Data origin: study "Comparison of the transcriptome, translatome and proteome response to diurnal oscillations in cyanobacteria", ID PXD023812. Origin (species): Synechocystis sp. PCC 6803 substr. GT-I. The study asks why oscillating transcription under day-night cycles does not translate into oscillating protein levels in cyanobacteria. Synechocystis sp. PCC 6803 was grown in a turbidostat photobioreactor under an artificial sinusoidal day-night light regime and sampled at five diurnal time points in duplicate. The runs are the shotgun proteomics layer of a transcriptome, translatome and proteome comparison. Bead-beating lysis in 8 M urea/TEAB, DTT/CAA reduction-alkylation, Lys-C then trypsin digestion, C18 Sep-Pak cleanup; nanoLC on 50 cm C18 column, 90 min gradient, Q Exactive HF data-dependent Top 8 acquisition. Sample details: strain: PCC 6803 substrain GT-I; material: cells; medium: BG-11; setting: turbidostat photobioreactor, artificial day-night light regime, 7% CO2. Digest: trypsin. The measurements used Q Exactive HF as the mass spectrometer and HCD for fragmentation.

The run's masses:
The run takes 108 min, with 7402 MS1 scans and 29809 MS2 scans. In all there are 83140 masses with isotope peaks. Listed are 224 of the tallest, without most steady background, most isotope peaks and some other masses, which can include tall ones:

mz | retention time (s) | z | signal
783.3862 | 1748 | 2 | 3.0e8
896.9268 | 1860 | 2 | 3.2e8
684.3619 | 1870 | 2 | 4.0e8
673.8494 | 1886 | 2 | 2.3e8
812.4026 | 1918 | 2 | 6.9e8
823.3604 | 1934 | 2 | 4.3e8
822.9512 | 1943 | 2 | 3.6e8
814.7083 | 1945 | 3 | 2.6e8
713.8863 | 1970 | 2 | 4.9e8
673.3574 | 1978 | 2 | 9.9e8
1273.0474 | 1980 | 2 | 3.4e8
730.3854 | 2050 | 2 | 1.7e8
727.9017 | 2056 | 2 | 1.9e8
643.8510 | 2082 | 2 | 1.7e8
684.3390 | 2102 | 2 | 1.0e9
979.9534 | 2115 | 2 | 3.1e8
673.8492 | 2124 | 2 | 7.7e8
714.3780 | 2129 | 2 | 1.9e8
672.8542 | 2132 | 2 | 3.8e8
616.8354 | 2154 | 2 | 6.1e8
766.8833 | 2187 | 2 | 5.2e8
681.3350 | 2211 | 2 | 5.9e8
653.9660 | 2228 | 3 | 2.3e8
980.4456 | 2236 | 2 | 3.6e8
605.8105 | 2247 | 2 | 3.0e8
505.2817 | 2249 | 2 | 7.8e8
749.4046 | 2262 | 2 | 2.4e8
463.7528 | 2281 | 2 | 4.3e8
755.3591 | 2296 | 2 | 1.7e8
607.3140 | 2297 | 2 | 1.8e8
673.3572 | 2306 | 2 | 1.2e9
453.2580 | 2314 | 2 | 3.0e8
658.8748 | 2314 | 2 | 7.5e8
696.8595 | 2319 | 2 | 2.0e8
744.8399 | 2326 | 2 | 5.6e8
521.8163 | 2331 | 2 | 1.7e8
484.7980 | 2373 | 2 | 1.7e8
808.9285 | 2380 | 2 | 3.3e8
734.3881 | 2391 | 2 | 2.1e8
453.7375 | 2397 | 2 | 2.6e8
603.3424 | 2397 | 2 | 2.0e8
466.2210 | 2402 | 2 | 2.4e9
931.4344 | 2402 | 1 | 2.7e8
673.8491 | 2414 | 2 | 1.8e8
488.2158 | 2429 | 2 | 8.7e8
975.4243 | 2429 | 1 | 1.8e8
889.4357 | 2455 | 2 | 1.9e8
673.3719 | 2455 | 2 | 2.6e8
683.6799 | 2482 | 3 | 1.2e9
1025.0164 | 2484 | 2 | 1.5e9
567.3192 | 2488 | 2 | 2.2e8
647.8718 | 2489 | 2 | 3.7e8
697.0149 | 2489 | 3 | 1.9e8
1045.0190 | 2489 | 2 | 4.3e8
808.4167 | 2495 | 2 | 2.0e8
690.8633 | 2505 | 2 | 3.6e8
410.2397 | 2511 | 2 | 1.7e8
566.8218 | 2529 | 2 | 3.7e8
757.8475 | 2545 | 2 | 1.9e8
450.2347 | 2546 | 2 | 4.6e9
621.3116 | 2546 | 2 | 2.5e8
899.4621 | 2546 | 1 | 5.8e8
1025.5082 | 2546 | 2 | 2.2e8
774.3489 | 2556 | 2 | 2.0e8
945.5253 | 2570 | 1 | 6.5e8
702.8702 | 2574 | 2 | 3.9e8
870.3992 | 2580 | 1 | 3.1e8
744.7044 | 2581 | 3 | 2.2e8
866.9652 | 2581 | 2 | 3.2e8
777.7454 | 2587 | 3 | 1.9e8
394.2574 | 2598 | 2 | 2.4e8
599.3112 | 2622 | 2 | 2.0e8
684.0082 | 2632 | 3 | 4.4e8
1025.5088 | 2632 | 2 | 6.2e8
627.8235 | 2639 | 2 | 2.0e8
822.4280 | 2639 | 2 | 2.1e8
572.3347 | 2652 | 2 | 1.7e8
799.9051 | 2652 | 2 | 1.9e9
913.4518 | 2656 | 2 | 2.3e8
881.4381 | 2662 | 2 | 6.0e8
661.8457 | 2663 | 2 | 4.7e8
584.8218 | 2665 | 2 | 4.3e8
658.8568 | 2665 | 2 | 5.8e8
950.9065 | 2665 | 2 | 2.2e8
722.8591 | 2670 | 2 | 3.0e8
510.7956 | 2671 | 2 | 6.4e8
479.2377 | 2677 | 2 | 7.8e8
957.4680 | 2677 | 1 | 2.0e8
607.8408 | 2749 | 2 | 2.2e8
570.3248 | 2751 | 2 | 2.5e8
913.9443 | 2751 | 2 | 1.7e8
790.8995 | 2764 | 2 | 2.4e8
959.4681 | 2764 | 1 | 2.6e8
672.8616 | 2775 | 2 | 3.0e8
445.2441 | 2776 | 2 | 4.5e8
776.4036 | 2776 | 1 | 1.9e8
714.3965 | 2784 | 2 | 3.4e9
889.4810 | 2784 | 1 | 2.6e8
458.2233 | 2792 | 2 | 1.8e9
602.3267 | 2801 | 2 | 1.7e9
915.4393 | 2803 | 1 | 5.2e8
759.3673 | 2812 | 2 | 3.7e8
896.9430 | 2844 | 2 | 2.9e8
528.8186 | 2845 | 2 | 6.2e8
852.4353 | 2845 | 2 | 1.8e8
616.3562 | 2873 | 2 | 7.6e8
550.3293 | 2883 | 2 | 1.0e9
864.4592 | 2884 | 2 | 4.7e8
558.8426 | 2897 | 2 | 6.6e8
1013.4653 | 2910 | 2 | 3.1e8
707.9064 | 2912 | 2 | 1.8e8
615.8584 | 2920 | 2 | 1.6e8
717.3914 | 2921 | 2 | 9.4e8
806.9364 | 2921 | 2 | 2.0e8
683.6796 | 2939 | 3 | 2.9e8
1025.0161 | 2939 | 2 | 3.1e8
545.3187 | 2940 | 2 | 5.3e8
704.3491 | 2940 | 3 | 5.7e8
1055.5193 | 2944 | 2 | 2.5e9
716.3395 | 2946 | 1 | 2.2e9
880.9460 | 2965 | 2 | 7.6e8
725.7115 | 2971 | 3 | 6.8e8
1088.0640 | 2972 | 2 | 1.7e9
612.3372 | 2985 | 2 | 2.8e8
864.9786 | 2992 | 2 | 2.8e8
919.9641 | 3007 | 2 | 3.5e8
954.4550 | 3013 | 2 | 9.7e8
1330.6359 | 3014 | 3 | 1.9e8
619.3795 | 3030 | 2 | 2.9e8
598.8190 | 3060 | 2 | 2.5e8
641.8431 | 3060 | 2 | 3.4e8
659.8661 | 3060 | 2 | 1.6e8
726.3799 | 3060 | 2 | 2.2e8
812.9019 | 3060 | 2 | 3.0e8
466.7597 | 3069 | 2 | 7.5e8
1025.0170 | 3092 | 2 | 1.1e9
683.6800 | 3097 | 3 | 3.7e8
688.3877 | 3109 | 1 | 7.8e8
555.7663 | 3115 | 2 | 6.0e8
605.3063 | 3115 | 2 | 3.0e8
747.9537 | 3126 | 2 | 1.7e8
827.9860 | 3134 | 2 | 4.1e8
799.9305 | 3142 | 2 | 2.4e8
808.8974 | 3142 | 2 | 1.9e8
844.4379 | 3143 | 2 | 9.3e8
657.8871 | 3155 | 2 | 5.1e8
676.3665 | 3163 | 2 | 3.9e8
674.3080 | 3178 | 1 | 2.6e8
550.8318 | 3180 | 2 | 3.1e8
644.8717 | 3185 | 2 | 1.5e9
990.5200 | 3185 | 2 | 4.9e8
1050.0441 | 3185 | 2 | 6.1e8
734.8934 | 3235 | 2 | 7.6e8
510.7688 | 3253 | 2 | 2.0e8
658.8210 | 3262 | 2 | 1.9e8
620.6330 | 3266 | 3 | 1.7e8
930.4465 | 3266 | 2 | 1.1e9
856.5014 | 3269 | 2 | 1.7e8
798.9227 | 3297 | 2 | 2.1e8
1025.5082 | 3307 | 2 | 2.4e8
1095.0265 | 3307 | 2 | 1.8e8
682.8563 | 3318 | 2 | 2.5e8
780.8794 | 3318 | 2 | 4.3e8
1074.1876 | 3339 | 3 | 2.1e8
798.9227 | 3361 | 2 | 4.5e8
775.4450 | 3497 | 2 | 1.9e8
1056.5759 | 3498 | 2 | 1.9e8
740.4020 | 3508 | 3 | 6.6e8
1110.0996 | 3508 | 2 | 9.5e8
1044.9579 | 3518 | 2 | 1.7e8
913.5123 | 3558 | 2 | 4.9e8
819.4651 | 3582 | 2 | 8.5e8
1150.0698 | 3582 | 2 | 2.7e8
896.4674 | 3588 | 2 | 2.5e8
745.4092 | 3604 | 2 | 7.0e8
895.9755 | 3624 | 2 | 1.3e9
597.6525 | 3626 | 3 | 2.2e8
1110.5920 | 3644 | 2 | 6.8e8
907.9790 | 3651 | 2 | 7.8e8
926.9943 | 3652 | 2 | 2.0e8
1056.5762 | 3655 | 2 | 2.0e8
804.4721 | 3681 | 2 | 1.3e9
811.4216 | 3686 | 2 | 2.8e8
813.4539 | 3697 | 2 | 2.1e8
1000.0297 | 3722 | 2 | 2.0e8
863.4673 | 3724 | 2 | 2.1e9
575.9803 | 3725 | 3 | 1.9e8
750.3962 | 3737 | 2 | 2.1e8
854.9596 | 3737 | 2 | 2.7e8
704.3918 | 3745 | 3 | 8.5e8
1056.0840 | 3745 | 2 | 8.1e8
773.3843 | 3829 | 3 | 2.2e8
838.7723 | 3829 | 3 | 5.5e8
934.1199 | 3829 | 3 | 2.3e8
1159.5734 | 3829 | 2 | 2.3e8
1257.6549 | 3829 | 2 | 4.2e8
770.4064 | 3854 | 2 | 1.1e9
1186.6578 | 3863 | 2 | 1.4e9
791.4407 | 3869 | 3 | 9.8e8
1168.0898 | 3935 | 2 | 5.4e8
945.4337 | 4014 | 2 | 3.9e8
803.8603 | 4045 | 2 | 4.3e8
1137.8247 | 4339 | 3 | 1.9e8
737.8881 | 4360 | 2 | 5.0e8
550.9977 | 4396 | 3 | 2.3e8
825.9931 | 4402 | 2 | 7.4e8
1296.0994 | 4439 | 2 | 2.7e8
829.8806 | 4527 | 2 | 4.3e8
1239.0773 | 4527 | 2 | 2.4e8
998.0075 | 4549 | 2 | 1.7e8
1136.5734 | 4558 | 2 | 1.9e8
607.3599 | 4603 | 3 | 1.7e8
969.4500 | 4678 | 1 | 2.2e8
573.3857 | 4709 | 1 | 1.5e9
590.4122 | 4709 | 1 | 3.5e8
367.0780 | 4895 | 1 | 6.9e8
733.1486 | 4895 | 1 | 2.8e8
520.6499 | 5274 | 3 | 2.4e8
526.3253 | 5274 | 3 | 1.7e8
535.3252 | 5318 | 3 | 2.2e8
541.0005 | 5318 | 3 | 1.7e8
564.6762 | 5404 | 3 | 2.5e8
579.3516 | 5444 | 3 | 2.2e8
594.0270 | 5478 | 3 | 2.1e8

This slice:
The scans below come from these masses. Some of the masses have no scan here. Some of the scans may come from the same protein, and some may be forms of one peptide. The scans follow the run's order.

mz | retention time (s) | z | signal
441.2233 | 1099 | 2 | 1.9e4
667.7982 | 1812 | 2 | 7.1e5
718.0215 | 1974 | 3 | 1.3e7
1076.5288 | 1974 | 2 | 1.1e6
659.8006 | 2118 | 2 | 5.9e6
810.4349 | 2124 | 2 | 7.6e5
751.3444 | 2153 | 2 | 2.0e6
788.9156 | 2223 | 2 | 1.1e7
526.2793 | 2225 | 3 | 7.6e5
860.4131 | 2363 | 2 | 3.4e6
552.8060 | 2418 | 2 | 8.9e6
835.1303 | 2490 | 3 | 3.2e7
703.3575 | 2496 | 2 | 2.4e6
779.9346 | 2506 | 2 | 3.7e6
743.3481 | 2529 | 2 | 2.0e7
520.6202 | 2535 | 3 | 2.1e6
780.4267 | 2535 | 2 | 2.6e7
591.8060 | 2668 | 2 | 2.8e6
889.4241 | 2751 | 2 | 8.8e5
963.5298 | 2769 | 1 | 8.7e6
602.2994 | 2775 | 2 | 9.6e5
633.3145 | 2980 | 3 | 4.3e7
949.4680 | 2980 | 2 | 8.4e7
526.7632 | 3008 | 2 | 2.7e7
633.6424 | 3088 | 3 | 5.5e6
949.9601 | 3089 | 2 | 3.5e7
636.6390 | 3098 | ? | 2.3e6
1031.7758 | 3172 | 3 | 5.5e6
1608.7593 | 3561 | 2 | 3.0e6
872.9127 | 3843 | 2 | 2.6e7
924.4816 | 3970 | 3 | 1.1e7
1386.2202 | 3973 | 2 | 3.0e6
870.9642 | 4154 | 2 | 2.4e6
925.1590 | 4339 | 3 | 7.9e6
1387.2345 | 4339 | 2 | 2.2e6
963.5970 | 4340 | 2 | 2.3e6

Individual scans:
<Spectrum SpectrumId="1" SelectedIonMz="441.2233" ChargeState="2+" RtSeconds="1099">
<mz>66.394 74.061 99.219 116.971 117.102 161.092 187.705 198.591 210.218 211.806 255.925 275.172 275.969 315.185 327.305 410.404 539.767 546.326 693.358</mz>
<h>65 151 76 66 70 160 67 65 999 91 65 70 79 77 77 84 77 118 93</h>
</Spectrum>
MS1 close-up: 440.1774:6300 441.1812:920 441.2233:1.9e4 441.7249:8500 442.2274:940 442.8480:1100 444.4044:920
First choice: TSM[Oxidation]GTLGAK [highly likely]
Protein: IMP dehydrogenase subunit (guaB, P73853)
Fragment matches: 74.06 a1, 161.09 a2, 275.17 y3, 546.33 y6, 693.36 y7

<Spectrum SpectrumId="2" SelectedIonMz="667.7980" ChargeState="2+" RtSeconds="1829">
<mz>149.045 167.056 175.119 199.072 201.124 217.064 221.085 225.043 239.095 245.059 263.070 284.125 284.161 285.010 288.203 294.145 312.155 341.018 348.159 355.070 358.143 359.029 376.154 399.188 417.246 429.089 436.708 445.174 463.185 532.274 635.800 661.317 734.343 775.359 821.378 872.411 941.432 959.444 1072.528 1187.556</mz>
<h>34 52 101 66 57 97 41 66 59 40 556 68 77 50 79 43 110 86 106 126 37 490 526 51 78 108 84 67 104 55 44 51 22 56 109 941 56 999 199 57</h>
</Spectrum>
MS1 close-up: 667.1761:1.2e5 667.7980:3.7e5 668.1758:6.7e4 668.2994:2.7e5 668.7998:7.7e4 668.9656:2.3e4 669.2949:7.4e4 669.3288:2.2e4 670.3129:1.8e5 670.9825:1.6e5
First choice: M[Oxidation]DISPNEDELR [almost certain]
Protein: Magnesium-protoporphyrin IX monomethyl ester [oxidative] cyclase 1 (acsF1, P72584)
Fragment matches: 175.12 y1, 199.07 b2-CH4SO, 201.12 IS internal, 245.06 b2-H2O, 263.07 b2, 288.20 y2, 312.16 b3-CH4SO, 348.16 a3, 358.14 b3-H2O, 376.15 b3, 399.19 b4-CH4SO, 417.25 y3, 436.71 y7 2+, 445.17 b4-H2O, 463.19 b4, 532.27 y4, 635.80 p-CH4SO 2+, 661.32 y5, 775.36 y6, 872.41 y7, 941.43 y8-H2O, 959.44 y8, 1072.53 y9, 1187.56 y10

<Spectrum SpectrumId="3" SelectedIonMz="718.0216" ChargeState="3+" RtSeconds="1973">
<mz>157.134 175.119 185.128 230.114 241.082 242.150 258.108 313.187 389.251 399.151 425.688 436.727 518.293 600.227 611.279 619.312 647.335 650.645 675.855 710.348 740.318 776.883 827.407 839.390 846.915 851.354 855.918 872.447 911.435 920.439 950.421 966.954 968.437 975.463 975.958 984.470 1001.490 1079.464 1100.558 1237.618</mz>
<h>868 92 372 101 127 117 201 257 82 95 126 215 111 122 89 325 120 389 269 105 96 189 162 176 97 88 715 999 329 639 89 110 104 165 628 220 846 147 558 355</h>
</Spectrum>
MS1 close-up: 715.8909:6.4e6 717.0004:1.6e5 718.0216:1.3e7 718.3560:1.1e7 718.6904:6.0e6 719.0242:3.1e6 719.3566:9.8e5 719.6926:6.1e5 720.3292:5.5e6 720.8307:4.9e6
First choice: ALQEGTSDIHVEPQEETLR [almost certain]
Protein: General secretion pathway protein E (gspE, Q55155)
Fragment matches: 157.13 a2, 175.12 y1, 185.13 b2, 230.11 QE-CO internal, 242.15 LQ internal, 258.11 QE internal, 313.19 b3, 389.25 y3, 436.73 y7 2+, 518.29 y4, 619.31 y10 2+, 647.34 y5, 675.86 y11 2+, 776.88 y13 2+, 827.41 y14 2+, 846.92 y15-H2O 2+, 855.92 y15 2+, 872.45 y7, 911.44 y16-H2O 2+, 920.44 y16 2+, 975.46 y17-H2O 2+, 975.96 y17-NH3 2+, 984.47 y17 2+, 1001.49 y8, 1100.56 y9, 1237.62 y10

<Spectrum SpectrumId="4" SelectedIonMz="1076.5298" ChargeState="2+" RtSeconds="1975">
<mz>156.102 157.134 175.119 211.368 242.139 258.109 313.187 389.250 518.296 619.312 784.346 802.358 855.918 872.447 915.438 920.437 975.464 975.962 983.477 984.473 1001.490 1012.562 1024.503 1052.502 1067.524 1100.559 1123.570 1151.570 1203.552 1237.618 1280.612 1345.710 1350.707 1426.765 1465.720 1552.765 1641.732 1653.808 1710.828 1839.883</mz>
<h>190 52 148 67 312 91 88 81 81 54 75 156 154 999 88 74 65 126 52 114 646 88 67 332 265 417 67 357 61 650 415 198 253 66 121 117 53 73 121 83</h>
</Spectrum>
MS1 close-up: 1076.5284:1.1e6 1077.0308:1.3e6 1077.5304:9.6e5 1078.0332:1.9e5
The same neutral mass as scan 3, in a different charge state and at about the same time. Shared peaks include that scan's y7, y8, y9, y10, y10 2+, y15 2+, y16 2+ and y17 2+.
First choice: ALQEGTSDIHVEPQEETLR [almost certain]
Protein: General secretion pathway protein E (gspE, Q55155)
Fragment matches: 157.13 a2, 175.12 y1, 258.11 QE internal, 313.19 b3, 389.25 y3, 518.30 y4, 619.31 y10 2+, 784.35 b8-H2O, 802.36 b8, 855.92 y15 2+, 872.45 y7, 915.44 b9, 920.44 y16 2+, 975.46 y17-H2O 2+, 975.96 y17-NH3 2+, 983.48 y8-H2O, 984.47 y17 2+, 1001.49 y8, 1024.50 a10, 1052.50 b10, 1067.52 p-H2O 2+, 1100.56 y9, 1123.57 a11, 1151.57 b11, 1237.62 y10, 1280.61 b12, 1350.71 y11, 1465.72 y12, 1552.77 y13, 1653.81 y14, 1710.83 y15, 1839.88 y16

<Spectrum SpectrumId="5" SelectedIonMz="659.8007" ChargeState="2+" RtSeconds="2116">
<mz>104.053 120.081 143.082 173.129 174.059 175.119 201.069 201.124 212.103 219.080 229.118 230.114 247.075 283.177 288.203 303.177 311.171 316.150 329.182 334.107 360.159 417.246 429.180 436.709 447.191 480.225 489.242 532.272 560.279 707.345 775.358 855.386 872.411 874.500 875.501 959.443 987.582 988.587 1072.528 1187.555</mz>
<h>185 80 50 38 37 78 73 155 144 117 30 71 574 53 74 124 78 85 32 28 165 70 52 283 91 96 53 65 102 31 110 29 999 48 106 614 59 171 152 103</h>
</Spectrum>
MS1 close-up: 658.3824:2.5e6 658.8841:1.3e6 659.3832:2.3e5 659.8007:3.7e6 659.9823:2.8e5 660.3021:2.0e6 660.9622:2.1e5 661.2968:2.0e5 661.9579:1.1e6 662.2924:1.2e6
Against scan 2, this peptide measures about 15.99 Da lighter. Recurring here: that scan's y3, y4, y6, y7, y7 2+, y8, y9 and y10. Shifted by that mass: scan 2's b2 to 247.08, b3 to 360.16, b4 to 447.19.
First choice: MDISPNEDELR [almost certain]
Protein: Magnesium-protoporphyrin IX monomethyl ester [oxidative] cyclase 1 (acsF1, P72584)
Fragment matches: 104.05 immonium M, 173.13 IS-CO internal, 175.12 y1, 201.12 IS internal, 212.10 PN internal, 219.08 a2, 229.12 DI internal, 247.08 b2, 288.20 y2, 316.15 DIS internal, 360.16 b3, 417.25 y3, 429.18 b4-H2O, 436.71 y7 2+, 447.19 b4, 480.23 y8 2+, 532.27 y4, 775.36 y6, 855.39 y7-NH3, 872.41 y7, 959.44 y8, 1072.53 y9, 1187.56 y10
Likely also present: AASVISANAATIVK/2 at m/z 658.38, with 143.08 b2, 230.11 b3, 329.18 b4, 874.50 y9, 987.58 y10

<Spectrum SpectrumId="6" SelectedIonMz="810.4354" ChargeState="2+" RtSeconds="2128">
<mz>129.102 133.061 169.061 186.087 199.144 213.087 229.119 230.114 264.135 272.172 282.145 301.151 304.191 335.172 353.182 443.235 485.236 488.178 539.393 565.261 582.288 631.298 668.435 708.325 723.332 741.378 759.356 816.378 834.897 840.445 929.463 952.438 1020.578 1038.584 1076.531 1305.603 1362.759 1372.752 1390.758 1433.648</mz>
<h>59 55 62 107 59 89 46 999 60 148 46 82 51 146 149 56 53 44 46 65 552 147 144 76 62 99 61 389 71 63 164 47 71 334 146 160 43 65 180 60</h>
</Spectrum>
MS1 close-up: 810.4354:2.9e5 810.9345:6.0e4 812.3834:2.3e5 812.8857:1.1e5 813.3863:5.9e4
First choice: VVVKIEPDSAPPSAPN [almost certain]
Protein: Sll1481 protein (sll1481, P74617)
Fragment matches: 133.06 y1, 199.14 b2, 213.09 y2-NH3, 230.11 y2, 264.14 PPS-H2O internal, 282.15 PPS internal, 301.15 y3, 353.18 SAPP internal, 485.24 y5, 539.39 b5, 565.26 y6-NH3, 582.29 y6, 668.44 b6, 723.33 y8-NH3, 952.44 y10, 1020.58 b10-H2O, 1038.58 b10, 1362.76 a14, 1372.75 b14-H2O, 1390.76 b14

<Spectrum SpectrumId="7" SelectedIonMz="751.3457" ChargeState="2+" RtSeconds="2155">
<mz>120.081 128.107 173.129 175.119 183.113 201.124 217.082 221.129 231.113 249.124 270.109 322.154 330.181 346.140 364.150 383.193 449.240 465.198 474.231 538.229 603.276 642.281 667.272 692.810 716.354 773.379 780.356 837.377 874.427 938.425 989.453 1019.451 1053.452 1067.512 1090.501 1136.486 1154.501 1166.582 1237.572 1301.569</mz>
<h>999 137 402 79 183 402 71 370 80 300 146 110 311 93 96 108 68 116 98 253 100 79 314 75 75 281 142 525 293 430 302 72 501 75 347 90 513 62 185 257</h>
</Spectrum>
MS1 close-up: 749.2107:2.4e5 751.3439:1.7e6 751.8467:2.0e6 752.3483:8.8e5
First choice: VTFTDTGLESEM[Oxidation]R [almost certain]
Protein: General secretion pathway protein E (gspE, Q55155)
Fragment matches: 120.08 immonium F, 173.13 a2, 175.12 y1, 183.11 b2-H2O, 201.12 b2, 217.08 TD internal, 221.13 TF-CO internal, 231.11 TF-H2O internal, 249.12 TF internal, 322.15 y2, 330.18 b3-H2O, 346.14 FTD-H2O internal, 364.15 FTD internal, 449.24 b4, 465.20 TFTD internal, 474.23 y4-CH4SO, 538.23 y4, 603.28 y5-CH4SO, 642.28 y11-H2O 2+, 667.27 y5, 692.81 y12-H2O 2+, 716.35 y6-CH4SO, 773.38 y7-CH4SO, 780.36 y6, 837.38 y7, 874.43 y8-CH4SO, 938.43 y8, 989.45 y9-CH4SO, 1053.45 y9, 1090.50 y10-CH4SO, 1136.49 y10-H2O, 1154.50 y10, 1237.57 y11-CH4SO, 1301.57 y11

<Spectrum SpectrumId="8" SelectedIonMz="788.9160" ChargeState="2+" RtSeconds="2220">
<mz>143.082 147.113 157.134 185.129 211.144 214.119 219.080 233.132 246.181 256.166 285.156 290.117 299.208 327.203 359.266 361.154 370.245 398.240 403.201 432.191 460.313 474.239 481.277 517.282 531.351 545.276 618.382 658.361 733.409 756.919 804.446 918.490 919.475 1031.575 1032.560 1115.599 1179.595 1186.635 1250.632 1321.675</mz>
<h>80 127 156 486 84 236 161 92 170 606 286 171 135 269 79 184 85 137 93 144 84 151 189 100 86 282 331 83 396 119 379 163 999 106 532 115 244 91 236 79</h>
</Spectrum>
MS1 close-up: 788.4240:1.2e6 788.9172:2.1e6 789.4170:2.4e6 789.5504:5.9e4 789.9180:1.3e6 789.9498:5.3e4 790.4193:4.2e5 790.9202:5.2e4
First choice: IAAAAM[Oxidation]IN[Deamidated]AN[Deamidated]SATIVK [almost certain]
Protein: Allophycocyanin subunit beta-18 (apcF, P74551)
Fragment matches: 143.08 AA internal, 147.11 y1, 157.13 a2, 185.13 b2, 214.12 AAA internal, 219.08 AM[Oxidation] internal, 246.18 y2, 256.17 b3, 285.16 AAAA internal, 290.12 AAM[Oxidation] internal, 299.21 a4, 327.20 b4, 359.27 y3, 361.15 AAAM[Oxidation] internal, 370.25 a5, 398.24 b5, 403.20 AAM[Oxidation]I internal, 460.31 y4, 481.28 b6-CH4SO, 517.28 a6, 531.35 y5, 545.28 b6, 618.38 y6, 658.36 b7, 733.41 y7, 756.92 p-CH4SO 2+, 804.45 y8, 919.48 y9, 1032.56 y10, 1115.60 y11-CH4SO, 1179.60 y11, 1186.64 y12-CH4SO, 1250.63 y12, 1321.68 y13

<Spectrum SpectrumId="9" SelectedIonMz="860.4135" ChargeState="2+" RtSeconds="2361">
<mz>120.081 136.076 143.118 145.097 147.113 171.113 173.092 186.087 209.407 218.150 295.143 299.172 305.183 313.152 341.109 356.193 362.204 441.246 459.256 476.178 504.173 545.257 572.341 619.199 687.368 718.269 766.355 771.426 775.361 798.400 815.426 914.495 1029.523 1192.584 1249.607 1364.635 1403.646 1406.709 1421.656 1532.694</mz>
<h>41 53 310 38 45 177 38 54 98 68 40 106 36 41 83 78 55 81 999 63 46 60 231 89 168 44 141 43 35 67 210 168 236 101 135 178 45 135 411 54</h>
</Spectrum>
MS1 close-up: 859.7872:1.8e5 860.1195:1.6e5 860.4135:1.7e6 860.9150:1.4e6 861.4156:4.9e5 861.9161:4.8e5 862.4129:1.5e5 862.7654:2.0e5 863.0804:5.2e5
First choice: GLQGN[Deamidated]GYDVQDLPGSAK [almost certain]
Protein: magnesium chelatase (chlH, P73020)
Fragment matches: 136.08 immonium Y, 143.12 a2, 147.11 y1, 171.11 b2, 186.09 QG internal, 218.15 y2, 299.17 b3, 305.18 y3, 313.15 PGSA internal, 356.19 b4, 362.20 y4, 441.25 y5-H2O, 459.26 y5, 572.34 y6, 687.37 y7, 766.36 y15-H2O 2+, 775.36 y15 2+, 798.40 y8-NH3, 815.43 y8, 914.50 y9, 1029.52 y10, 1192.58 y11, 1249.61 y12, 1364.64 y13, 1403.65 y14-H2O, 1421.66 y14, 1532.69 y15-NH3

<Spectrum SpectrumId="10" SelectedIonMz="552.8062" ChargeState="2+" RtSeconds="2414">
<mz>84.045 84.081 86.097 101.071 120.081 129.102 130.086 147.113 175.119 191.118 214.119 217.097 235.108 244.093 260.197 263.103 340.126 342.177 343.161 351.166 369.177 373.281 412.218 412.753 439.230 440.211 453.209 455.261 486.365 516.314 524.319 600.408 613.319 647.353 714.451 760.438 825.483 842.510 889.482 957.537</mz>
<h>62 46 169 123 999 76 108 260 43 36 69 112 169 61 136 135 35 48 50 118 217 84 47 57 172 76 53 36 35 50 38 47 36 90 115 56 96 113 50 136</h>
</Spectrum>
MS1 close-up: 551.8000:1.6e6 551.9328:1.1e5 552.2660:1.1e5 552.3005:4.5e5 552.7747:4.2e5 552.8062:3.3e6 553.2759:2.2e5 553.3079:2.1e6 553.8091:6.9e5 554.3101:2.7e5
First choice: FDQNNLLIK [almost certain]
Protein: Arginine biosynthesis bifunctional protein ArgJ (argJ, P74122)
Fragment matches: 84.05 immonium Q-NH3, 84.08 immonium K-NH3, 86.10 immonium L/I, 101.07 immonium Q, 120.08 immonium F, 129.10 y1-H2O, 130.09 y1-NH3, 147.11 y1, 235.11 a2, 244.09 DQ internal, 260.20 y2, 263.10 b2, 342.18 NNL internal, 373.28 y3, 455.26 NNLL internal, 486.37 y4, 600.41 y5, 714.45 y6, 825.48 y7-NH3, 842.51 y7, 957.54 y8

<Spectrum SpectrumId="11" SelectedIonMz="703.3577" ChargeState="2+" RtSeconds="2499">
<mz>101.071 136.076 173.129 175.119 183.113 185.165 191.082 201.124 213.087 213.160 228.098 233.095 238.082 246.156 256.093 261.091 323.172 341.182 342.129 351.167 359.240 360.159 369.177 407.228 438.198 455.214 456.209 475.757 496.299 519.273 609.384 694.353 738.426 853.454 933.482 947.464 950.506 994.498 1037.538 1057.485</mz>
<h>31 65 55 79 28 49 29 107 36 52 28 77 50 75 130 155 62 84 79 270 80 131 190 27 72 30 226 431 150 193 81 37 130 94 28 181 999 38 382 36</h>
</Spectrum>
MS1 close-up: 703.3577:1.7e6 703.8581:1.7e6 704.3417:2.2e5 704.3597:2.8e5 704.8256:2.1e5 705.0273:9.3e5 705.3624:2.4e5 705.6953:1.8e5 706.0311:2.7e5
First choice: AN[Ammonia-loss]SLSPDEIHLAR [more likely than not]
Protein: General secretion pathway protein E (gspE, Q55155), if the peptide is right
Fragment matches: 173.13 SL-CO internal, 175.12 y1, 183.11 SL-H2O internal, 201.12 SL internal, 213.09 PD internal, 228.10 a3, 238.08 b3-H2O, 246.16 y2, 256.09 b3, 341.18 a4, 342.13 PDE internal, 351.17 b4-H2O, 359.24 y3, 369.18 b4, 438.20 b5-H2O, 455.21 PDEI internal, 456.21 b5, 475.76 y8 2+, 496.30 y4, 519.27 y9 2+, 609.38 y5, 694.35 p-H2O 2+, 738.43 y6, 853.45 y7, 933.48 y8-NH3, 950.51 y8, 1037.54 y9

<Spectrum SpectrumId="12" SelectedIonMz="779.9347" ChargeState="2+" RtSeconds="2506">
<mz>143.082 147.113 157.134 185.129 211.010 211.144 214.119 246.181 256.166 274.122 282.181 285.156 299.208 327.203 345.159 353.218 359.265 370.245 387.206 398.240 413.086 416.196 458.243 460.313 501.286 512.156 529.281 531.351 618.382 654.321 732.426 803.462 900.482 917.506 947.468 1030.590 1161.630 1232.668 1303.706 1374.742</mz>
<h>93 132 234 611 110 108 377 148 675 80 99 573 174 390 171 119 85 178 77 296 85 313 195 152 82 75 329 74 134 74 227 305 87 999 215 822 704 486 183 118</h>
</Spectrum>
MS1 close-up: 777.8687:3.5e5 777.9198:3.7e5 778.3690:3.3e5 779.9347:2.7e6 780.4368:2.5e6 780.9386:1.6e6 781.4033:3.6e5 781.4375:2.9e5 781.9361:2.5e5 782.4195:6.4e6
Against scan 8, this peptide measures about 17.96 Da lighter. Recurring here: scan 8's b4, b5, y1, y2, y3, y4, y5 and y6. Moved by the same mass: scan 8's y11 to 1161.63, y12 to 1232.67, y13 to 1303.71.
First choice: IAAAAMINANSATIVK [almost certain]
Protein: Allophycocyanin subunit beta-18 (apcF, P74551)
Fragment matches: 143.08 AA internal, 147.11 y1, 157.13 a2, 185.13 b2, 214.12 AAA internal, 246.18 y2, 256.17 b3, 274.12 AAM internal, 285.16 AAAA internal, 299.21 a4, 327.20 b4, 345.16 AAAM internal, 359.27 y3, 370.25 a5, 387.21 AAMI internal, 398.24 b5, 460.31 y4, 501.29 a6, 529.28 b6, 531.35 y5, 618.38 y6, 732.43 y7, 803.46 y8, 900.48 y9-NH3, 917.51 y9, 1030.59 y10, 1161.63 y11, 1232.67 y12, 1303.71 y13, 1374.74 y14

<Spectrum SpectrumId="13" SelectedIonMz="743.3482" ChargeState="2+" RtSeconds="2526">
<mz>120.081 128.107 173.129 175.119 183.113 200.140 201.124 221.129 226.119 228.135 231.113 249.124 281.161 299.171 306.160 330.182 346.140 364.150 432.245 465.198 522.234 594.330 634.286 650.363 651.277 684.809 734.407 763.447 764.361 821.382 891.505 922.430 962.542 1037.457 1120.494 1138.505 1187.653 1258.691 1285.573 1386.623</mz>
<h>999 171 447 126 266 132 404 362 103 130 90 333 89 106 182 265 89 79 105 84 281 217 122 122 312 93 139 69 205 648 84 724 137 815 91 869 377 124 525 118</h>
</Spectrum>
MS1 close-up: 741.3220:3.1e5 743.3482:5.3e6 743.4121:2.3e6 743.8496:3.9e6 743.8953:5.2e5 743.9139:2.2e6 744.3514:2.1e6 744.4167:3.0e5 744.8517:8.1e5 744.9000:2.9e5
Compared with scan 7, the neutral mass is about 15.99 Da lighter. Shared peaks include scan 7's b2 and y1. Shifted by that mass: that scan's y2 to 306.16, y4 to 522.23, y5 to 651.28, y6 to 764.36, y7 to 821.38.
First choice: VTFTDTGLESEMR [almost certain]
Protein: General secretion pathway protein E (gspE, Q55155)
Fragment matches: 120.08 immonium F, 173.13 a2, 175.12 y1, 183.11 b2-H2O, 201.12 b2, 221.13 TF-CO internal, 231.11 TF-H2O internal, 249.12 TF internal, 306.16 y2, 330.18 b3-H2O, 346.14 FTD-H2O internal, 364.15 FTD internal, 465.20 TFTD internal, 522.23 y4, 634.29 y11-H2O 2+, 651.28 y5, 684.81 y12-H2O 2+, 764.36 y6, 821.38 y7, 922.43 y8, 1037.46 y9, 1120.49 y10-H2O, 1138.51 y10, 1285.57 y11, 1386.62 y12
Likely also present: QVAPQAQIFAVSAR/2 at m/z 743.41, with 228.14 b2, 299.17 b3, 650.36 y6, 763.45 y7, 891.51 y8, 962.54 y9, 1187.65 y11, 1258.69 y12

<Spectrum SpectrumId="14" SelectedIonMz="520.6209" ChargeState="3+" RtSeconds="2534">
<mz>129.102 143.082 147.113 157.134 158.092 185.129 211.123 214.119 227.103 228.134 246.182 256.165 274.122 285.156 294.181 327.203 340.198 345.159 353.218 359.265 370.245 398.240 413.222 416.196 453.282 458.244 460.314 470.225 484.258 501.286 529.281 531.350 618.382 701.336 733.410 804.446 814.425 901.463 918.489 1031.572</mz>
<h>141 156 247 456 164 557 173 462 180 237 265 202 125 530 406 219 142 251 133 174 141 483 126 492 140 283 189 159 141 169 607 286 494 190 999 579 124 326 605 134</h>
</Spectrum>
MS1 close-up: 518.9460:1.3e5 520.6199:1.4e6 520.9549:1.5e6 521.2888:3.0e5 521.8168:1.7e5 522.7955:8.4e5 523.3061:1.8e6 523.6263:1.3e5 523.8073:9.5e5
Against scan 12, the neutral mass is about 0.99 Da heavier. Shared peaks include scan 12's b5, b6, y1, y2, y3, y4, y5 and y6. Moved by the same mass: that scan's y7 to 733.41, y8 to 804.45, y9 to 918.49, y10 to 1031.57.
First choice: IAAAAMINAN[Deamidated]SATIVK [almost certain]
Protein: Allophycocyanin subunit beta-18 (apcF, P74551)
Fragment matches: 129.10 y1-H2O, 143.08 AA internal, 147.11 y1, 157.13 a2, 185.13 b2, 214.12 AAA internal, 228.13 IN internal, 246.18 y2, 256.17 b3, 274.12 AAM internal, 285.16 AAAA internal, 327.20 b4, 345.16 AAAM internal, 359.27 y3, 370.25 a5, 398.24 b5, 460.31 y4, 501.29 a6, 529.28 b6, 531.35 y5, 618.38 y6, 733.41 y7, 804.45 y8, 901.46 y9-NH3, 918.49 y9, 1031.57 y10

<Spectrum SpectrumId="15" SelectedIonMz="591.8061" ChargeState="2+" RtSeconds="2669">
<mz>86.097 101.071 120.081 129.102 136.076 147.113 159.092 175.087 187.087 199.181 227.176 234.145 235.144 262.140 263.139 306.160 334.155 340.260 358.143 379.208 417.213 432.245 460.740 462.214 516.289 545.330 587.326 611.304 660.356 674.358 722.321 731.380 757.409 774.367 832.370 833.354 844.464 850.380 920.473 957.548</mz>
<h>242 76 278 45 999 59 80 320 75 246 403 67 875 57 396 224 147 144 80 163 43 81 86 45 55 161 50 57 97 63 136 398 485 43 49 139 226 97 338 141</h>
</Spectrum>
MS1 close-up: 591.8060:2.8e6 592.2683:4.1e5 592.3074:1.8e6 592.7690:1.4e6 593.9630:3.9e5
First choice: YVYPDLGLDK [almost certain]
Protein: magnesium chelatase (chlH, P73020)
Fragment matches: 86.10 immonium L/I, 129.10 y1-H2O, 136.08 immonium Y, 147.11 y1, 235.14 a2, 262.14 y2, 263.14 b2, 379.21 y7 2+, 432.25 y4, 460.74 y8 2+, 545.33 y5, 611.30 PDLGLD internal, 660.36 y6, 757.41 y7, 920.47 y8

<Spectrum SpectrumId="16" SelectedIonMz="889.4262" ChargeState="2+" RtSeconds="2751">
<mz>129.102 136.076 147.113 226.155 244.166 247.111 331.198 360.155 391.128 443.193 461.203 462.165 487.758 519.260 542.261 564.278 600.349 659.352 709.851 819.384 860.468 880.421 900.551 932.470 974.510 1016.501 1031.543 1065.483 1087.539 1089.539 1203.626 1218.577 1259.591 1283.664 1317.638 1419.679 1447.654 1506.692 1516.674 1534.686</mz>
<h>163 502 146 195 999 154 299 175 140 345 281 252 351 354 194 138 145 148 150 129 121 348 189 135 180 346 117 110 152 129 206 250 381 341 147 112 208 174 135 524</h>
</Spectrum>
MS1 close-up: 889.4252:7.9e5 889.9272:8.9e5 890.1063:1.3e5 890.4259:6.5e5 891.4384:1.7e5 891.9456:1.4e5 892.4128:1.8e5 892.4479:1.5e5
First choice: C[Carbamidomethyl]IAC[Carbamidomethyl]GADAVM[Oxidation]IGSPIAR [about even]
Protein: IMP dehydrogenase subunit (guaB, P73853), if the peptide is right
Fragment matches: 600.35 y6, 860.47 y8, 880.42 p-H2O 2+

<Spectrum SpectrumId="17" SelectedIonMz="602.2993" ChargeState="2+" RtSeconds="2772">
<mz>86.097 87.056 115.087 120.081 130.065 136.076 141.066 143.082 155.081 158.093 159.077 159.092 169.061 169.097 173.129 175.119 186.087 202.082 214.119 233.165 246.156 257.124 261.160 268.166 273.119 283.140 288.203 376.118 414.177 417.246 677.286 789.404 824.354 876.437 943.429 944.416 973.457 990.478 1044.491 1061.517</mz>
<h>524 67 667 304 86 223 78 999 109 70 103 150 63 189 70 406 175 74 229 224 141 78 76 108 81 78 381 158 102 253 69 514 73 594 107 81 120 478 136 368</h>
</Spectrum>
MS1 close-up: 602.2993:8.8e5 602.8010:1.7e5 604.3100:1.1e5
First choice: AAANSWWEIR [almost certain]
Protein: Ribosomal protein L11 methyltransferase (prmA, P73820)
Fragment matches: 86.10 immonium L/I, 87.06 immonium N, 115.09 a2, 143.08 b2, 158.09 y1-NH3, 159.09 immonium W, 175.12 y1, 186.09 AN internal, 202.08 NS internal, 214.12 b3, 257.12 AAN internal, 273.12 ANS internal, 288.20 y2, 417.25 y3, 789.40 y5, 876.44 y6, 973.46 y7-NH3, 990.48 y7, 1044.49 y8-NH3, 1061.52 y8

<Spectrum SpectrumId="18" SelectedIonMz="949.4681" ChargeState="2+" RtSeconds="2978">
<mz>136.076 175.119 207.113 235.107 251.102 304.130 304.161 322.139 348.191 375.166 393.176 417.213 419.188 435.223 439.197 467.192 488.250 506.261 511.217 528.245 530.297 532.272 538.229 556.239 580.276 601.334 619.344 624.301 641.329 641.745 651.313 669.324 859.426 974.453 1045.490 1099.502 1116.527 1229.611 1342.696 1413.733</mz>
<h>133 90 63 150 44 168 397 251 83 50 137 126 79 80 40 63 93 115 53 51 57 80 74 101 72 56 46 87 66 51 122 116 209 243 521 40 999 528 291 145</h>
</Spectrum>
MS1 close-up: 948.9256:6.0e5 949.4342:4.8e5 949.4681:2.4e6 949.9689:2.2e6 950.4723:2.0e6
First choice: YASYALIAADNNVLDER [almost certain]
Protein: Allophycocyanin subunit beta-18 (apcF, P74551)
Fragment matches: 136.08 immonium Y, 175.12 y1, 207.11 a2, 235.11 b2, 251.10 SY internal, 304.13 b3-H2O, 304.16 y2, 322.14 b3, 348.19 YAL internal, 393.18 ASYA internal, 419.19 y3, 435.22 SYAL internal, 467.19 b4-H2O, 528.25 a5, 532.27 y4, 538.23 b5-H2O, 556.24 b5, 641.33 a6, 651.31 b6-H2O, 669.32 b6, 859.43 y7, 974.45 y8, 1045.49 y9, 1099.50 y10-NH3, 1116.53 y10, 1229.61 y11, 1342.70 y12, 1413.73 y13

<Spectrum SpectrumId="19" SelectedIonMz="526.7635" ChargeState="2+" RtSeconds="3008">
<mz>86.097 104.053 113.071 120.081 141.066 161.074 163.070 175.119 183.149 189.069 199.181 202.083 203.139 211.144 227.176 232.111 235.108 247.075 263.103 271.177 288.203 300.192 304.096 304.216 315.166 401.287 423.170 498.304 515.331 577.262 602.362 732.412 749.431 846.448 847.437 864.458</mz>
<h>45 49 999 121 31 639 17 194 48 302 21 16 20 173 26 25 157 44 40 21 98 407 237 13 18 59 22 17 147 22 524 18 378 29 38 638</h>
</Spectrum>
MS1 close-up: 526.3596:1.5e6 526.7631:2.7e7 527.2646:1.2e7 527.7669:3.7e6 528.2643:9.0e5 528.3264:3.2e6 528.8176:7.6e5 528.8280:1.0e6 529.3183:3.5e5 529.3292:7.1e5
First choice: GMDFSNILR [almost certain]
Protein: General secretion pathway protein E (gspE, Q55155)
Fragment matches: 86.10 immonium L/I, 104.05 immonium M, 120.08 immonium F, 161.07 a2, 175.12 y1, 189.07 b2, 199.18 IL-CO internal, 202.08 SN internal, 227.18 IL internal, 235.11 FS internal, 247.08 MD internal, 263.10 DF internal, 271.18 y2-NH3, 288.20 y2, 304.10 b3, 315.17 SNI internal, 401.29 y3, 498.30 y4-NH3, 515.33 y4, 602.36 y5, 732.41 y6-NH3, 749.43 y6, 846.45 y7-H2O, 847.44 y7-NH3, 864.46 y7

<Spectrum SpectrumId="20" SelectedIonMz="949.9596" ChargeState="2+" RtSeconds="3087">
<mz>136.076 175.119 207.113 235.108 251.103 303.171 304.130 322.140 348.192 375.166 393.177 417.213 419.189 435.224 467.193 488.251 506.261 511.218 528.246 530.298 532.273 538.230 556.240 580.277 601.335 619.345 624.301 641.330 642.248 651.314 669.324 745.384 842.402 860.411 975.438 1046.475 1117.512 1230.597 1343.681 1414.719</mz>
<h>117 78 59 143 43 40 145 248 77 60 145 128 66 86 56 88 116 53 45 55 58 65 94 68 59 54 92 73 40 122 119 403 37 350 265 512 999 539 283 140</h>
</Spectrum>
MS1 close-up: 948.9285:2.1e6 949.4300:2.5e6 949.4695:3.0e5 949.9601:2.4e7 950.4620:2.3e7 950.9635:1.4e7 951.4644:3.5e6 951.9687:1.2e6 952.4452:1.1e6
Against scan 18, this peptide measures about 0.98 Da heavier. The peaks in common include that scan's b2, b3, b5, b6, y1, y3 and y4. Shifted by that mass: that scan's y7 to 860.41, y8 to 975.44, y9 to 1046.48, y10 to 1117.51, y11 to 1230.60.
First choice: YASYALIAADN[Deamidated]NVLDER [highly likely]
Protein: Allophycocyanin subunit beta-18 (apcF, P74551)
Fragment matches: 136.08 immonium Y, 175.12 y1, 207.11 a2, 235.11 b2, 251.10 SY internal, 304.13 b3-H2O, 322.14 b3, 348.19 YAL internal, 393.18 ASYA internal, 419.19 y3, 435.22 SYAL internal, 467.19 b4-H2O, 528.25 a5, 532.27 y4, 538.23 b5-H2O, 556.24 b5, 641.33 a6, 651.31 b6-H2O, 669.32 b6, 745.38 y6, 842.40 y7-H2O, 860.41 y7, 975.44 y8, 1046.48 y9, 1117.51 y10, 1230.60 y11, 1343.68 y12, 1414.72 y13

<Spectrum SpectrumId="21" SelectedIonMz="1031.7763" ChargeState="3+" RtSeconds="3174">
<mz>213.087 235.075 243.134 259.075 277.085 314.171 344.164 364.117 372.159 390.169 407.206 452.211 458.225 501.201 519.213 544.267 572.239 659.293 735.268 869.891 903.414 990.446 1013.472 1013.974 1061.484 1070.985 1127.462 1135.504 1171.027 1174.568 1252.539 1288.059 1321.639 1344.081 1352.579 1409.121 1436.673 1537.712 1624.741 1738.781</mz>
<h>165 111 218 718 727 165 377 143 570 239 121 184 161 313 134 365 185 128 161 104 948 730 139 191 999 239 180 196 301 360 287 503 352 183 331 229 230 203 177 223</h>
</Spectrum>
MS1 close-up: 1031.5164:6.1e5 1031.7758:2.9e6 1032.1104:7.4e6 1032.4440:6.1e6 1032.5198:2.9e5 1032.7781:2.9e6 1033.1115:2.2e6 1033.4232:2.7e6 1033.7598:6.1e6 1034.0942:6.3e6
First choice: EM[Oxidation]IEAM[Dioxidation]AEDSSLNSTDFIASPFDHMTR [highly likely]
Protein: Allophycocyanin subunit beta-18 (apcF, P74551)
Fragment matches: 213.09 b2-CH4SO, 235.08 AM[Dioxidation] internal, 243.13 IE internal, 259.08 b2-H2O, 277.09 b2, 314.17 IEA internal, 364.12 EAM[Dioxidation] internal, 372.16 b3-H2O, 390.17 b3, 407.21 y3, 452.21 y7 2+, 501.20 b4-H2O, 519.21 b4, 544.27 y4, 572.24 b5-H2O, 659.29 y5, 735.27 b6-H2O, 869.89 y15 2+, 903.41 y7, 990.45 y8, 1013.47 y18 2+, 1013.97 y18 2+ isotope, 1061.48 y9, 1070.99 y19 2+, 1135.50 y20 2+, 1171.03 y21 2+, 1174.57 y10, 1252.54 y22 2+, 1288.06 y23 2+, 1321.64 y11, 1352.58 y24 2+, 1409.12 y25 2+, 1436.67 y12, 1537.71 y13, 1624.74 y14, 1738.78 y15

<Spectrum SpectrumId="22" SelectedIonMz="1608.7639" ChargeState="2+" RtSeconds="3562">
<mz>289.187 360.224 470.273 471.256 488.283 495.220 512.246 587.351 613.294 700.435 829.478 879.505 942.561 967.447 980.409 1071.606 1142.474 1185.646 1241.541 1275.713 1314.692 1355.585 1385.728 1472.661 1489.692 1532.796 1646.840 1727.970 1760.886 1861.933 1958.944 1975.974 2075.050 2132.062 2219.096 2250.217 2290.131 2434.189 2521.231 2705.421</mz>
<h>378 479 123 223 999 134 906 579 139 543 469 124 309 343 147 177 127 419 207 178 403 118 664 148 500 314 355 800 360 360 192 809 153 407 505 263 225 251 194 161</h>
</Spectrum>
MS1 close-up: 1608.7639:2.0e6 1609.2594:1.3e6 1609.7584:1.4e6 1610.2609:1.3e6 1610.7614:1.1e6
First choice: no peptide assigned

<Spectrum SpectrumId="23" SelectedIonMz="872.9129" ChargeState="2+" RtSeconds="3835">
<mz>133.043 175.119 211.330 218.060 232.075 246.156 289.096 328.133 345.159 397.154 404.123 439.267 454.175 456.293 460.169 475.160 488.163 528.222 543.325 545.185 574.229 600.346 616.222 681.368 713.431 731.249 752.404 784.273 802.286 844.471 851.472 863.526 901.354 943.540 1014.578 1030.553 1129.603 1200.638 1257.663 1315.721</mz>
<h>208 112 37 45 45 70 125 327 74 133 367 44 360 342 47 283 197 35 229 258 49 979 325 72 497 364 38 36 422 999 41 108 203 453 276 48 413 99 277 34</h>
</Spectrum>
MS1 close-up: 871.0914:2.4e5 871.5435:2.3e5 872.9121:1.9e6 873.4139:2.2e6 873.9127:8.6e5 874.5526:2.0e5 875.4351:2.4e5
First choice: C[Pyro-carbamidomethyl]IAC[Carbamidomethyl]GADAVMIGSPIAR [more likely than not]
Protein: IMP dehydrogenase subunit (guaB, P73853), if the peptide is right
Fragment matches: 133.04 immonium C(cam), 175.12 y1, 218.06 C[Carbamidomethyl]G internal, 232.08 AC[Carbamidomethyl] internal, 246.16 y2, 289.10 AC[Carbamidomethyl]G internal, 328.13 b3, 345.16 IAC[Carbamidomethyl] internal, 404.12 C[Carbamidomethyl]GAD internal, 439.27 y4-NH3, 456.29 y4, 460.17 a4, 488.16 b4, 543.33 y5, 545.19 b5, 600.35 y6, 616.22 b6, 713.43 y7, 731.25 b7, 784.27 b8-H2O, 802.29 b8, 844.47 y8, 901.35 b9, 943.54 y9, 1014.58 y10, 1129.60 y11, 1200.64 y12, 1257.66 y13

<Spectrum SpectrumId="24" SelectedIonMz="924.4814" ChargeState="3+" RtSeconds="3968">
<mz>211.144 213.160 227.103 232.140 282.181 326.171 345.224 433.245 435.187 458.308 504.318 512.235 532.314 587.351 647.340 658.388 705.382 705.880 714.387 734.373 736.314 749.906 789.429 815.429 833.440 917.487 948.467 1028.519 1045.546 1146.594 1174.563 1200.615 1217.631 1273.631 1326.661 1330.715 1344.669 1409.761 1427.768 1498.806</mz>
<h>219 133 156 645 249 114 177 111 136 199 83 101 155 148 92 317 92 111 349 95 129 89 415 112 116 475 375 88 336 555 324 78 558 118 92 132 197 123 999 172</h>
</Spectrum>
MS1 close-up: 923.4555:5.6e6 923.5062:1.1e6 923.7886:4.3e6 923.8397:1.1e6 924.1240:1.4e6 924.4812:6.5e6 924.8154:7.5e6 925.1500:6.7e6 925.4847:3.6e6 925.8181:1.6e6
First choice: VLYGVDSVDPEVAPIATQQMAELIGR [almost certain]
Protein: General secretion pathway protein E (gspE, Q55155)
Fragment matches: 211.14 PI internal, 213.16 b2, 227.10 PE internal, 232.14 y2, 282.18 API internal, 326.17 PEV internal, 345.22 y3, 433.25 b4, 435.19 YGVD internal, 458.31 y4, 504.32 a5, 532.31 b5, 587.35 y5, 647.34 b6, 658.39 y6, 705.38 y13-H2O 2+, 705.88 y13-NH3 2+, 714.39 y13 2+, 734.37 b7, 749.91 y14 2+, 789.43 y7, 815.43 b8-H2O, 833.44 b8, 917.49 y8, 948.47 b9, 1028.52 y9-NH3, 1045.55 y9, 1146.59 y10, 1174.56 b11, 1200.62 y11-NH3, 1217.63 y11, 1273.63 b12, 1326.66 b13-H2O, 1330.72 y12, 1344.67 b13, 1409.76 y13-H2O, 1427.77 y13, 1498.81 y14

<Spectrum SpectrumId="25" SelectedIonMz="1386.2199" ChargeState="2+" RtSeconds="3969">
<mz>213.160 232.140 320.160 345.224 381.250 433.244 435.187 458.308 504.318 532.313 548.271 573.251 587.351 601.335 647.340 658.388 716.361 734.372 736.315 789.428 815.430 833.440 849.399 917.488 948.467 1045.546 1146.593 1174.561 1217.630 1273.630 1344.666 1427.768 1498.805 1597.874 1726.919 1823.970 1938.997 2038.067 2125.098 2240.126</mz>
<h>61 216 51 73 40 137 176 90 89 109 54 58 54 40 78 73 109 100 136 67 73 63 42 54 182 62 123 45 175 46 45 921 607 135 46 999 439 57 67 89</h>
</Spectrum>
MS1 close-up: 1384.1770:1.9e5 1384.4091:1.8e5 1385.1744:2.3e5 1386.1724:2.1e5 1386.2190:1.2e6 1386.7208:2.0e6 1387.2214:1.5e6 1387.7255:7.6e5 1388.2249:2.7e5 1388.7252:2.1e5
The same neutral mass as scan 24, at another charge and at about the same time. Shared peaks include scan 24's y6, y7, y8, y9, y10, y11, y13 and y14.
First choice: VLYGVDSVDPEVAPIATQQMAELIGR [almost certain]
Protein: General secretion pathway protein E (gspE, Q55155)
Fragment matches: 213.16 b2, 232.14 y2, 320.16 YGV internal, 345.22 y3, 381.25 VAPI internal, 433.24 b4, 435.19 YGVD internal, 458.31 y4, 504.32 a5, 532.31 b5, 587.35 y5, 647.34 b6, 658.39 y6, 716.36 b7-H2O, 734.37 b7, 789.43 y7, 815.43 b8-H2O, 833.44 b8, 917.49 y8, 948.47 b9, 1045.55 y9, 1146.59 y10, 1174.56 b11, 1217.63 y11, 1273.63 b12, 1344.67 b13, 1427.77 y13, 1498.81 y14, 1597.87 y15, 1823.97 y17, 1939.00 y18, 2038.07 y19, 2125.10 y20, 2240.13 y21

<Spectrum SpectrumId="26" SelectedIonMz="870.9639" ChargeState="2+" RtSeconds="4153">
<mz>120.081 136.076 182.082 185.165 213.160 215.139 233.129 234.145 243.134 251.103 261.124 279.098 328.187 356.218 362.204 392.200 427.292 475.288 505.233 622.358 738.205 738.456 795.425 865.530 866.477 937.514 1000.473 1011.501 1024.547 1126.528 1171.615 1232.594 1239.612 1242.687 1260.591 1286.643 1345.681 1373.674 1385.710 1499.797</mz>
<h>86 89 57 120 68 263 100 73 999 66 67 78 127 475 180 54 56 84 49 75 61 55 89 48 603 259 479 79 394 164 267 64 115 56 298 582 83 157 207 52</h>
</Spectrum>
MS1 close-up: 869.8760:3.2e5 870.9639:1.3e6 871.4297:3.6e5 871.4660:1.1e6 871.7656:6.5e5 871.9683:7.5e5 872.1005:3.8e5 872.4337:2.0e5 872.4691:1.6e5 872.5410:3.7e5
First choice: LELVDFSAPFFISGAK [almost certain]
Protein: Sll0064 protein (sll0064, Q55146)
Fragment matches: 120.08 immonium F, 185.17 LV-CO internal, 213.16 LV internal, 215.14 a2, 243.13 b2, 328.19 LVD internal, 356.22 b3, 362.20 y4, 392.20 PFF internal, 475.29 y5, 622.36 y6, 866.48 y8, 937.51 y9, 1024.55 y10, 1171.62 y11, 1286.64 y12, 1385.71 y13

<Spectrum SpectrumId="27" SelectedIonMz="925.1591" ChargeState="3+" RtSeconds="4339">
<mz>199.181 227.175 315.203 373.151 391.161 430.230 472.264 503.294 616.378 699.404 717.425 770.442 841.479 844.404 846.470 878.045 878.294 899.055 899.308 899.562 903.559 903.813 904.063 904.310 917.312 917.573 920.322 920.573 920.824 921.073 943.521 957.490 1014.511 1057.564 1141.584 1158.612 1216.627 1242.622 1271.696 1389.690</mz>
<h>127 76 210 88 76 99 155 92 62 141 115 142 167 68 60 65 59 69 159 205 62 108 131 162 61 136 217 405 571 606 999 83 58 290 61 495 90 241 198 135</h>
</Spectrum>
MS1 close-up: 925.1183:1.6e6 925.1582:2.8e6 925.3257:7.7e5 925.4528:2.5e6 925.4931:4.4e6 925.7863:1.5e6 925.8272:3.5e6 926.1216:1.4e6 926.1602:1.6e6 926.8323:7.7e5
First choice: ILDN[Deamidated]SATQLGLDFLITNPETLQTVR [more likely than not]; ILDNSATQ[Deamidated]LGLDFLITNPETLQTVR [less likely]
The peaks do not settle the modification site.
Protein: General secretion pathway protein E (gspE, Q55155)
Fragment matches under the best match: 199.18 a2, 227.18 b2, 472.26 y8 2+, 503.29 y4, 616.38 y5, 717.43 y6, 844.40 b8, 846.47 y7, 943.52 y8, 957.49 b9, 1014.51 b10, 1057.56 y9, 1141.58 y10-NH3, 1158.61 y10, 1216.63 y22 2+, 1242.62 b12, 1271.70 y11, 1389.69 b13

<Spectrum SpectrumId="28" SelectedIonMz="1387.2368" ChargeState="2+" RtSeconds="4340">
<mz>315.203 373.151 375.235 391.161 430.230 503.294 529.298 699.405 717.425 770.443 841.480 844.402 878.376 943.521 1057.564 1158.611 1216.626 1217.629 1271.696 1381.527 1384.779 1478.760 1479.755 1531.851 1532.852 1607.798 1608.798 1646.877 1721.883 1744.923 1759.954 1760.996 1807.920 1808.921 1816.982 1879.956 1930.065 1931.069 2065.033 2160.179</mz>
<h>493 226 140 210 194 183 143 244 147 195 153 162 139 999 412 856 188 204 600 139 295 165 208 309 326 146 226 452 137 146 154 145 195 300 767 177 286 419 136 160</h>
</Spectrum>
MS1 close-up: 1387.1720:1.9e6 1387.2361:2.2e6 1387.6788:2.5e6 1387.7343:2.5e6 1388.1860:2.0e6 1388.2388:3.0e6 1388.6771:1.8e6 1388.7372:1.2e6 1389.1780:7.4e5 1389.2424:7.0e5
First choice: ILDN[Deamidated]SATQLGLDFLITNPETLQTVR [about even]; ILDNSATQ[Deamidated]LGLDFLITNPETLQTVR [less likely]
The peaks do not settle the modification site.
Protein: General secretion pathway protein E (gspE, Q55155)
Fragment matches under the best match: 375.24 y3, 503.29 y4, 717.43 y6, 844.40 b8, 943.52 y8, 1057.56 y9, 1158.61 y10, 1216.63 y22 2+, 1271.70 y11, 1384.78 y12, 1531.85 y13, 1532.85 y13 isotope, 1646.88 y14, 1759.95 y15, 1816.98 y16, 1930.07 y17, 1931.07 y17 isotope

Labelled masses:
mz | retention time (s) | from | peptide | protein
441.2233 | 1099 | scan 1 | TSM[Oxidation]GTLGAK | guaB
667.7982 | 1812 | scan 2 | M[Oxidation]DISPNEDELR | acsF1
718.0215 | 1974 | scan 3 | ALQEGTSDIHVEPQEETLR | gspE
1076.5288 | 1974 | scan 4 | ALQEGTSDIHVEPQEETLR | gspE
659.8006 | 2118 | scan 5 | MDISPNEDELR | acsF1
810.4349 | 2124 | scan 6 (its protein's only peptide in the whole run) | VVVKIEPDSAPPSAPN | Sll1481 protein (P74617) (rests on one peptide)
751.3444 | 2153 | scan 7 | VTFTDTGLESEM[Oxidation]R | gspE
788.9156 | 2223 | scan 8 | IAAAAM[Oxidation]IN[Deamidated]AN[Deamidated]SATIVK | apcF
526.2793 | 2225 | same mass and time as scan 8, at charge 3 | IAAAAM[Oxidation]IN[Deamidated]AN[Deamidated]SATIVK | apcF
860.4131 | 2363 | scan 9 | GLQGN[Deamidated]GYDVQDLPGSAK | chlH
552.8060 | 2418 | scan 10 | FDQNNLLIK | argJ
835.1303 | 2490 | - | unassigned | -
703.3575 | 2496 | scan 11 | AN[Ammonia-loss]SLSPDEIHLAR (uncertain) | gspE, if the peptide is right
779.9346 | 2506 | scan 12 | IAAAAMINANSATIVK | apcF
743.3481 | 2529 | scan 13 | VTFTDTGLESEMR | gspE
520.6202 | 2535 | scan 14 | IAAAAMINAN[Deamidated]SATIVK | apcF
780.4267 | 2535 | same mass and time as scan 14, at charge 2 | IAAAAMINAN[Deamidated]SATIVK | apcF
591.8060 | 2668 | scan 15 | YVYPDLGLDK | chlH
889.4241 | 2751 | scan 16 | C[Carbamidomethyl]IAC[Carbamidomethyl]GADAVM[Oxidation]IGSPIAR (uncertain) | guaB, if the peptide is right
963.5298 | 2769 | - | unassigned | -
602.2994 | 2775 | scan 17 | AAANSWWEIR | prmA
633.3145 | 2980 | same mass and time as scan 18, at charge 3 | YASYALIAADNNVLDER | apcF
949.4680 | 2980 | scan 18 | YASYALIAADNNVLDER | apcF
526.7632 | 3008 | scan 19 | GMDFSNILR | gspE
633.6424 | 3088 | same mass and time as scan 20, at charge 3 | YASYALIAADN[Deamidated]NVLDER | apcF
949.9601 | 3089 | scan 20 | YASYALIAADN[Deamidated]NVLDER | apcF
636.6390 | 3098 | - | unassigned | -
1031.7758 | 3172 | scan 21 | EM[Oxidation]IEAM[Dioxidation]AEDSSLNSTDFIASPFDHMTR | apcF
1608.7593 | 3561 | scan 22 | unassigned | -
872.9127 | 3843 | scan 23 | C[Pyro-carbamidomethyl]IAC[Carbamidomethyl]GADAVMIGSPIAR (uncertain) | guaB, if the peptide is right
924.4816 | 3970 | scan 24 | VLYGVDSVDPEVAPIATQQMAELIGR | gspE
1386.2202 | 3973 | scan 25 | VLYGVDSVDPEVAPIATQQMAELIGR | gspE
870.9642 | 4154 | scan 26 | LELVDFSAPFFISGAK | Sll0064 protein (Q55146)
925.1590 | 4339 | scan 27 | ILDN[Deamidated]SATQLGLDFLITNPETLQTVR (site uncertain) | gspE
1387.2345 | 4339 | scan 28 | ILDN[Deamidated]SATQLGLDFLITNPETLQTVR (site uncertain) | gspE
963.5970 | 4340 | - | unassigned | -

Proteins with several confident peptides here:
- Scans 3, 4, 7, 13, 19, 24, 25, 27 and 28: 5 peptides of General secretion pathway protein E (gspE, Q55155). These scans cover residues 81-106, 244-262, 337-361, 423-431 and 628-640 of its 672 residues. Scan 11 may belong here too.
- Scans 8, 12, 14, 18, 20 and 21: 3 peptides of Allophycocyanin subunit beta-18 (apcF, P74551). These scans cover residues 38-53, 92-108 and 136-162 of its 169 residues.
- Scans 9 and 15: 2 peptides of magnesium chelatase (chlH, P73020). These scans cover residues 212-221 and 486-502 of its 1331 residues.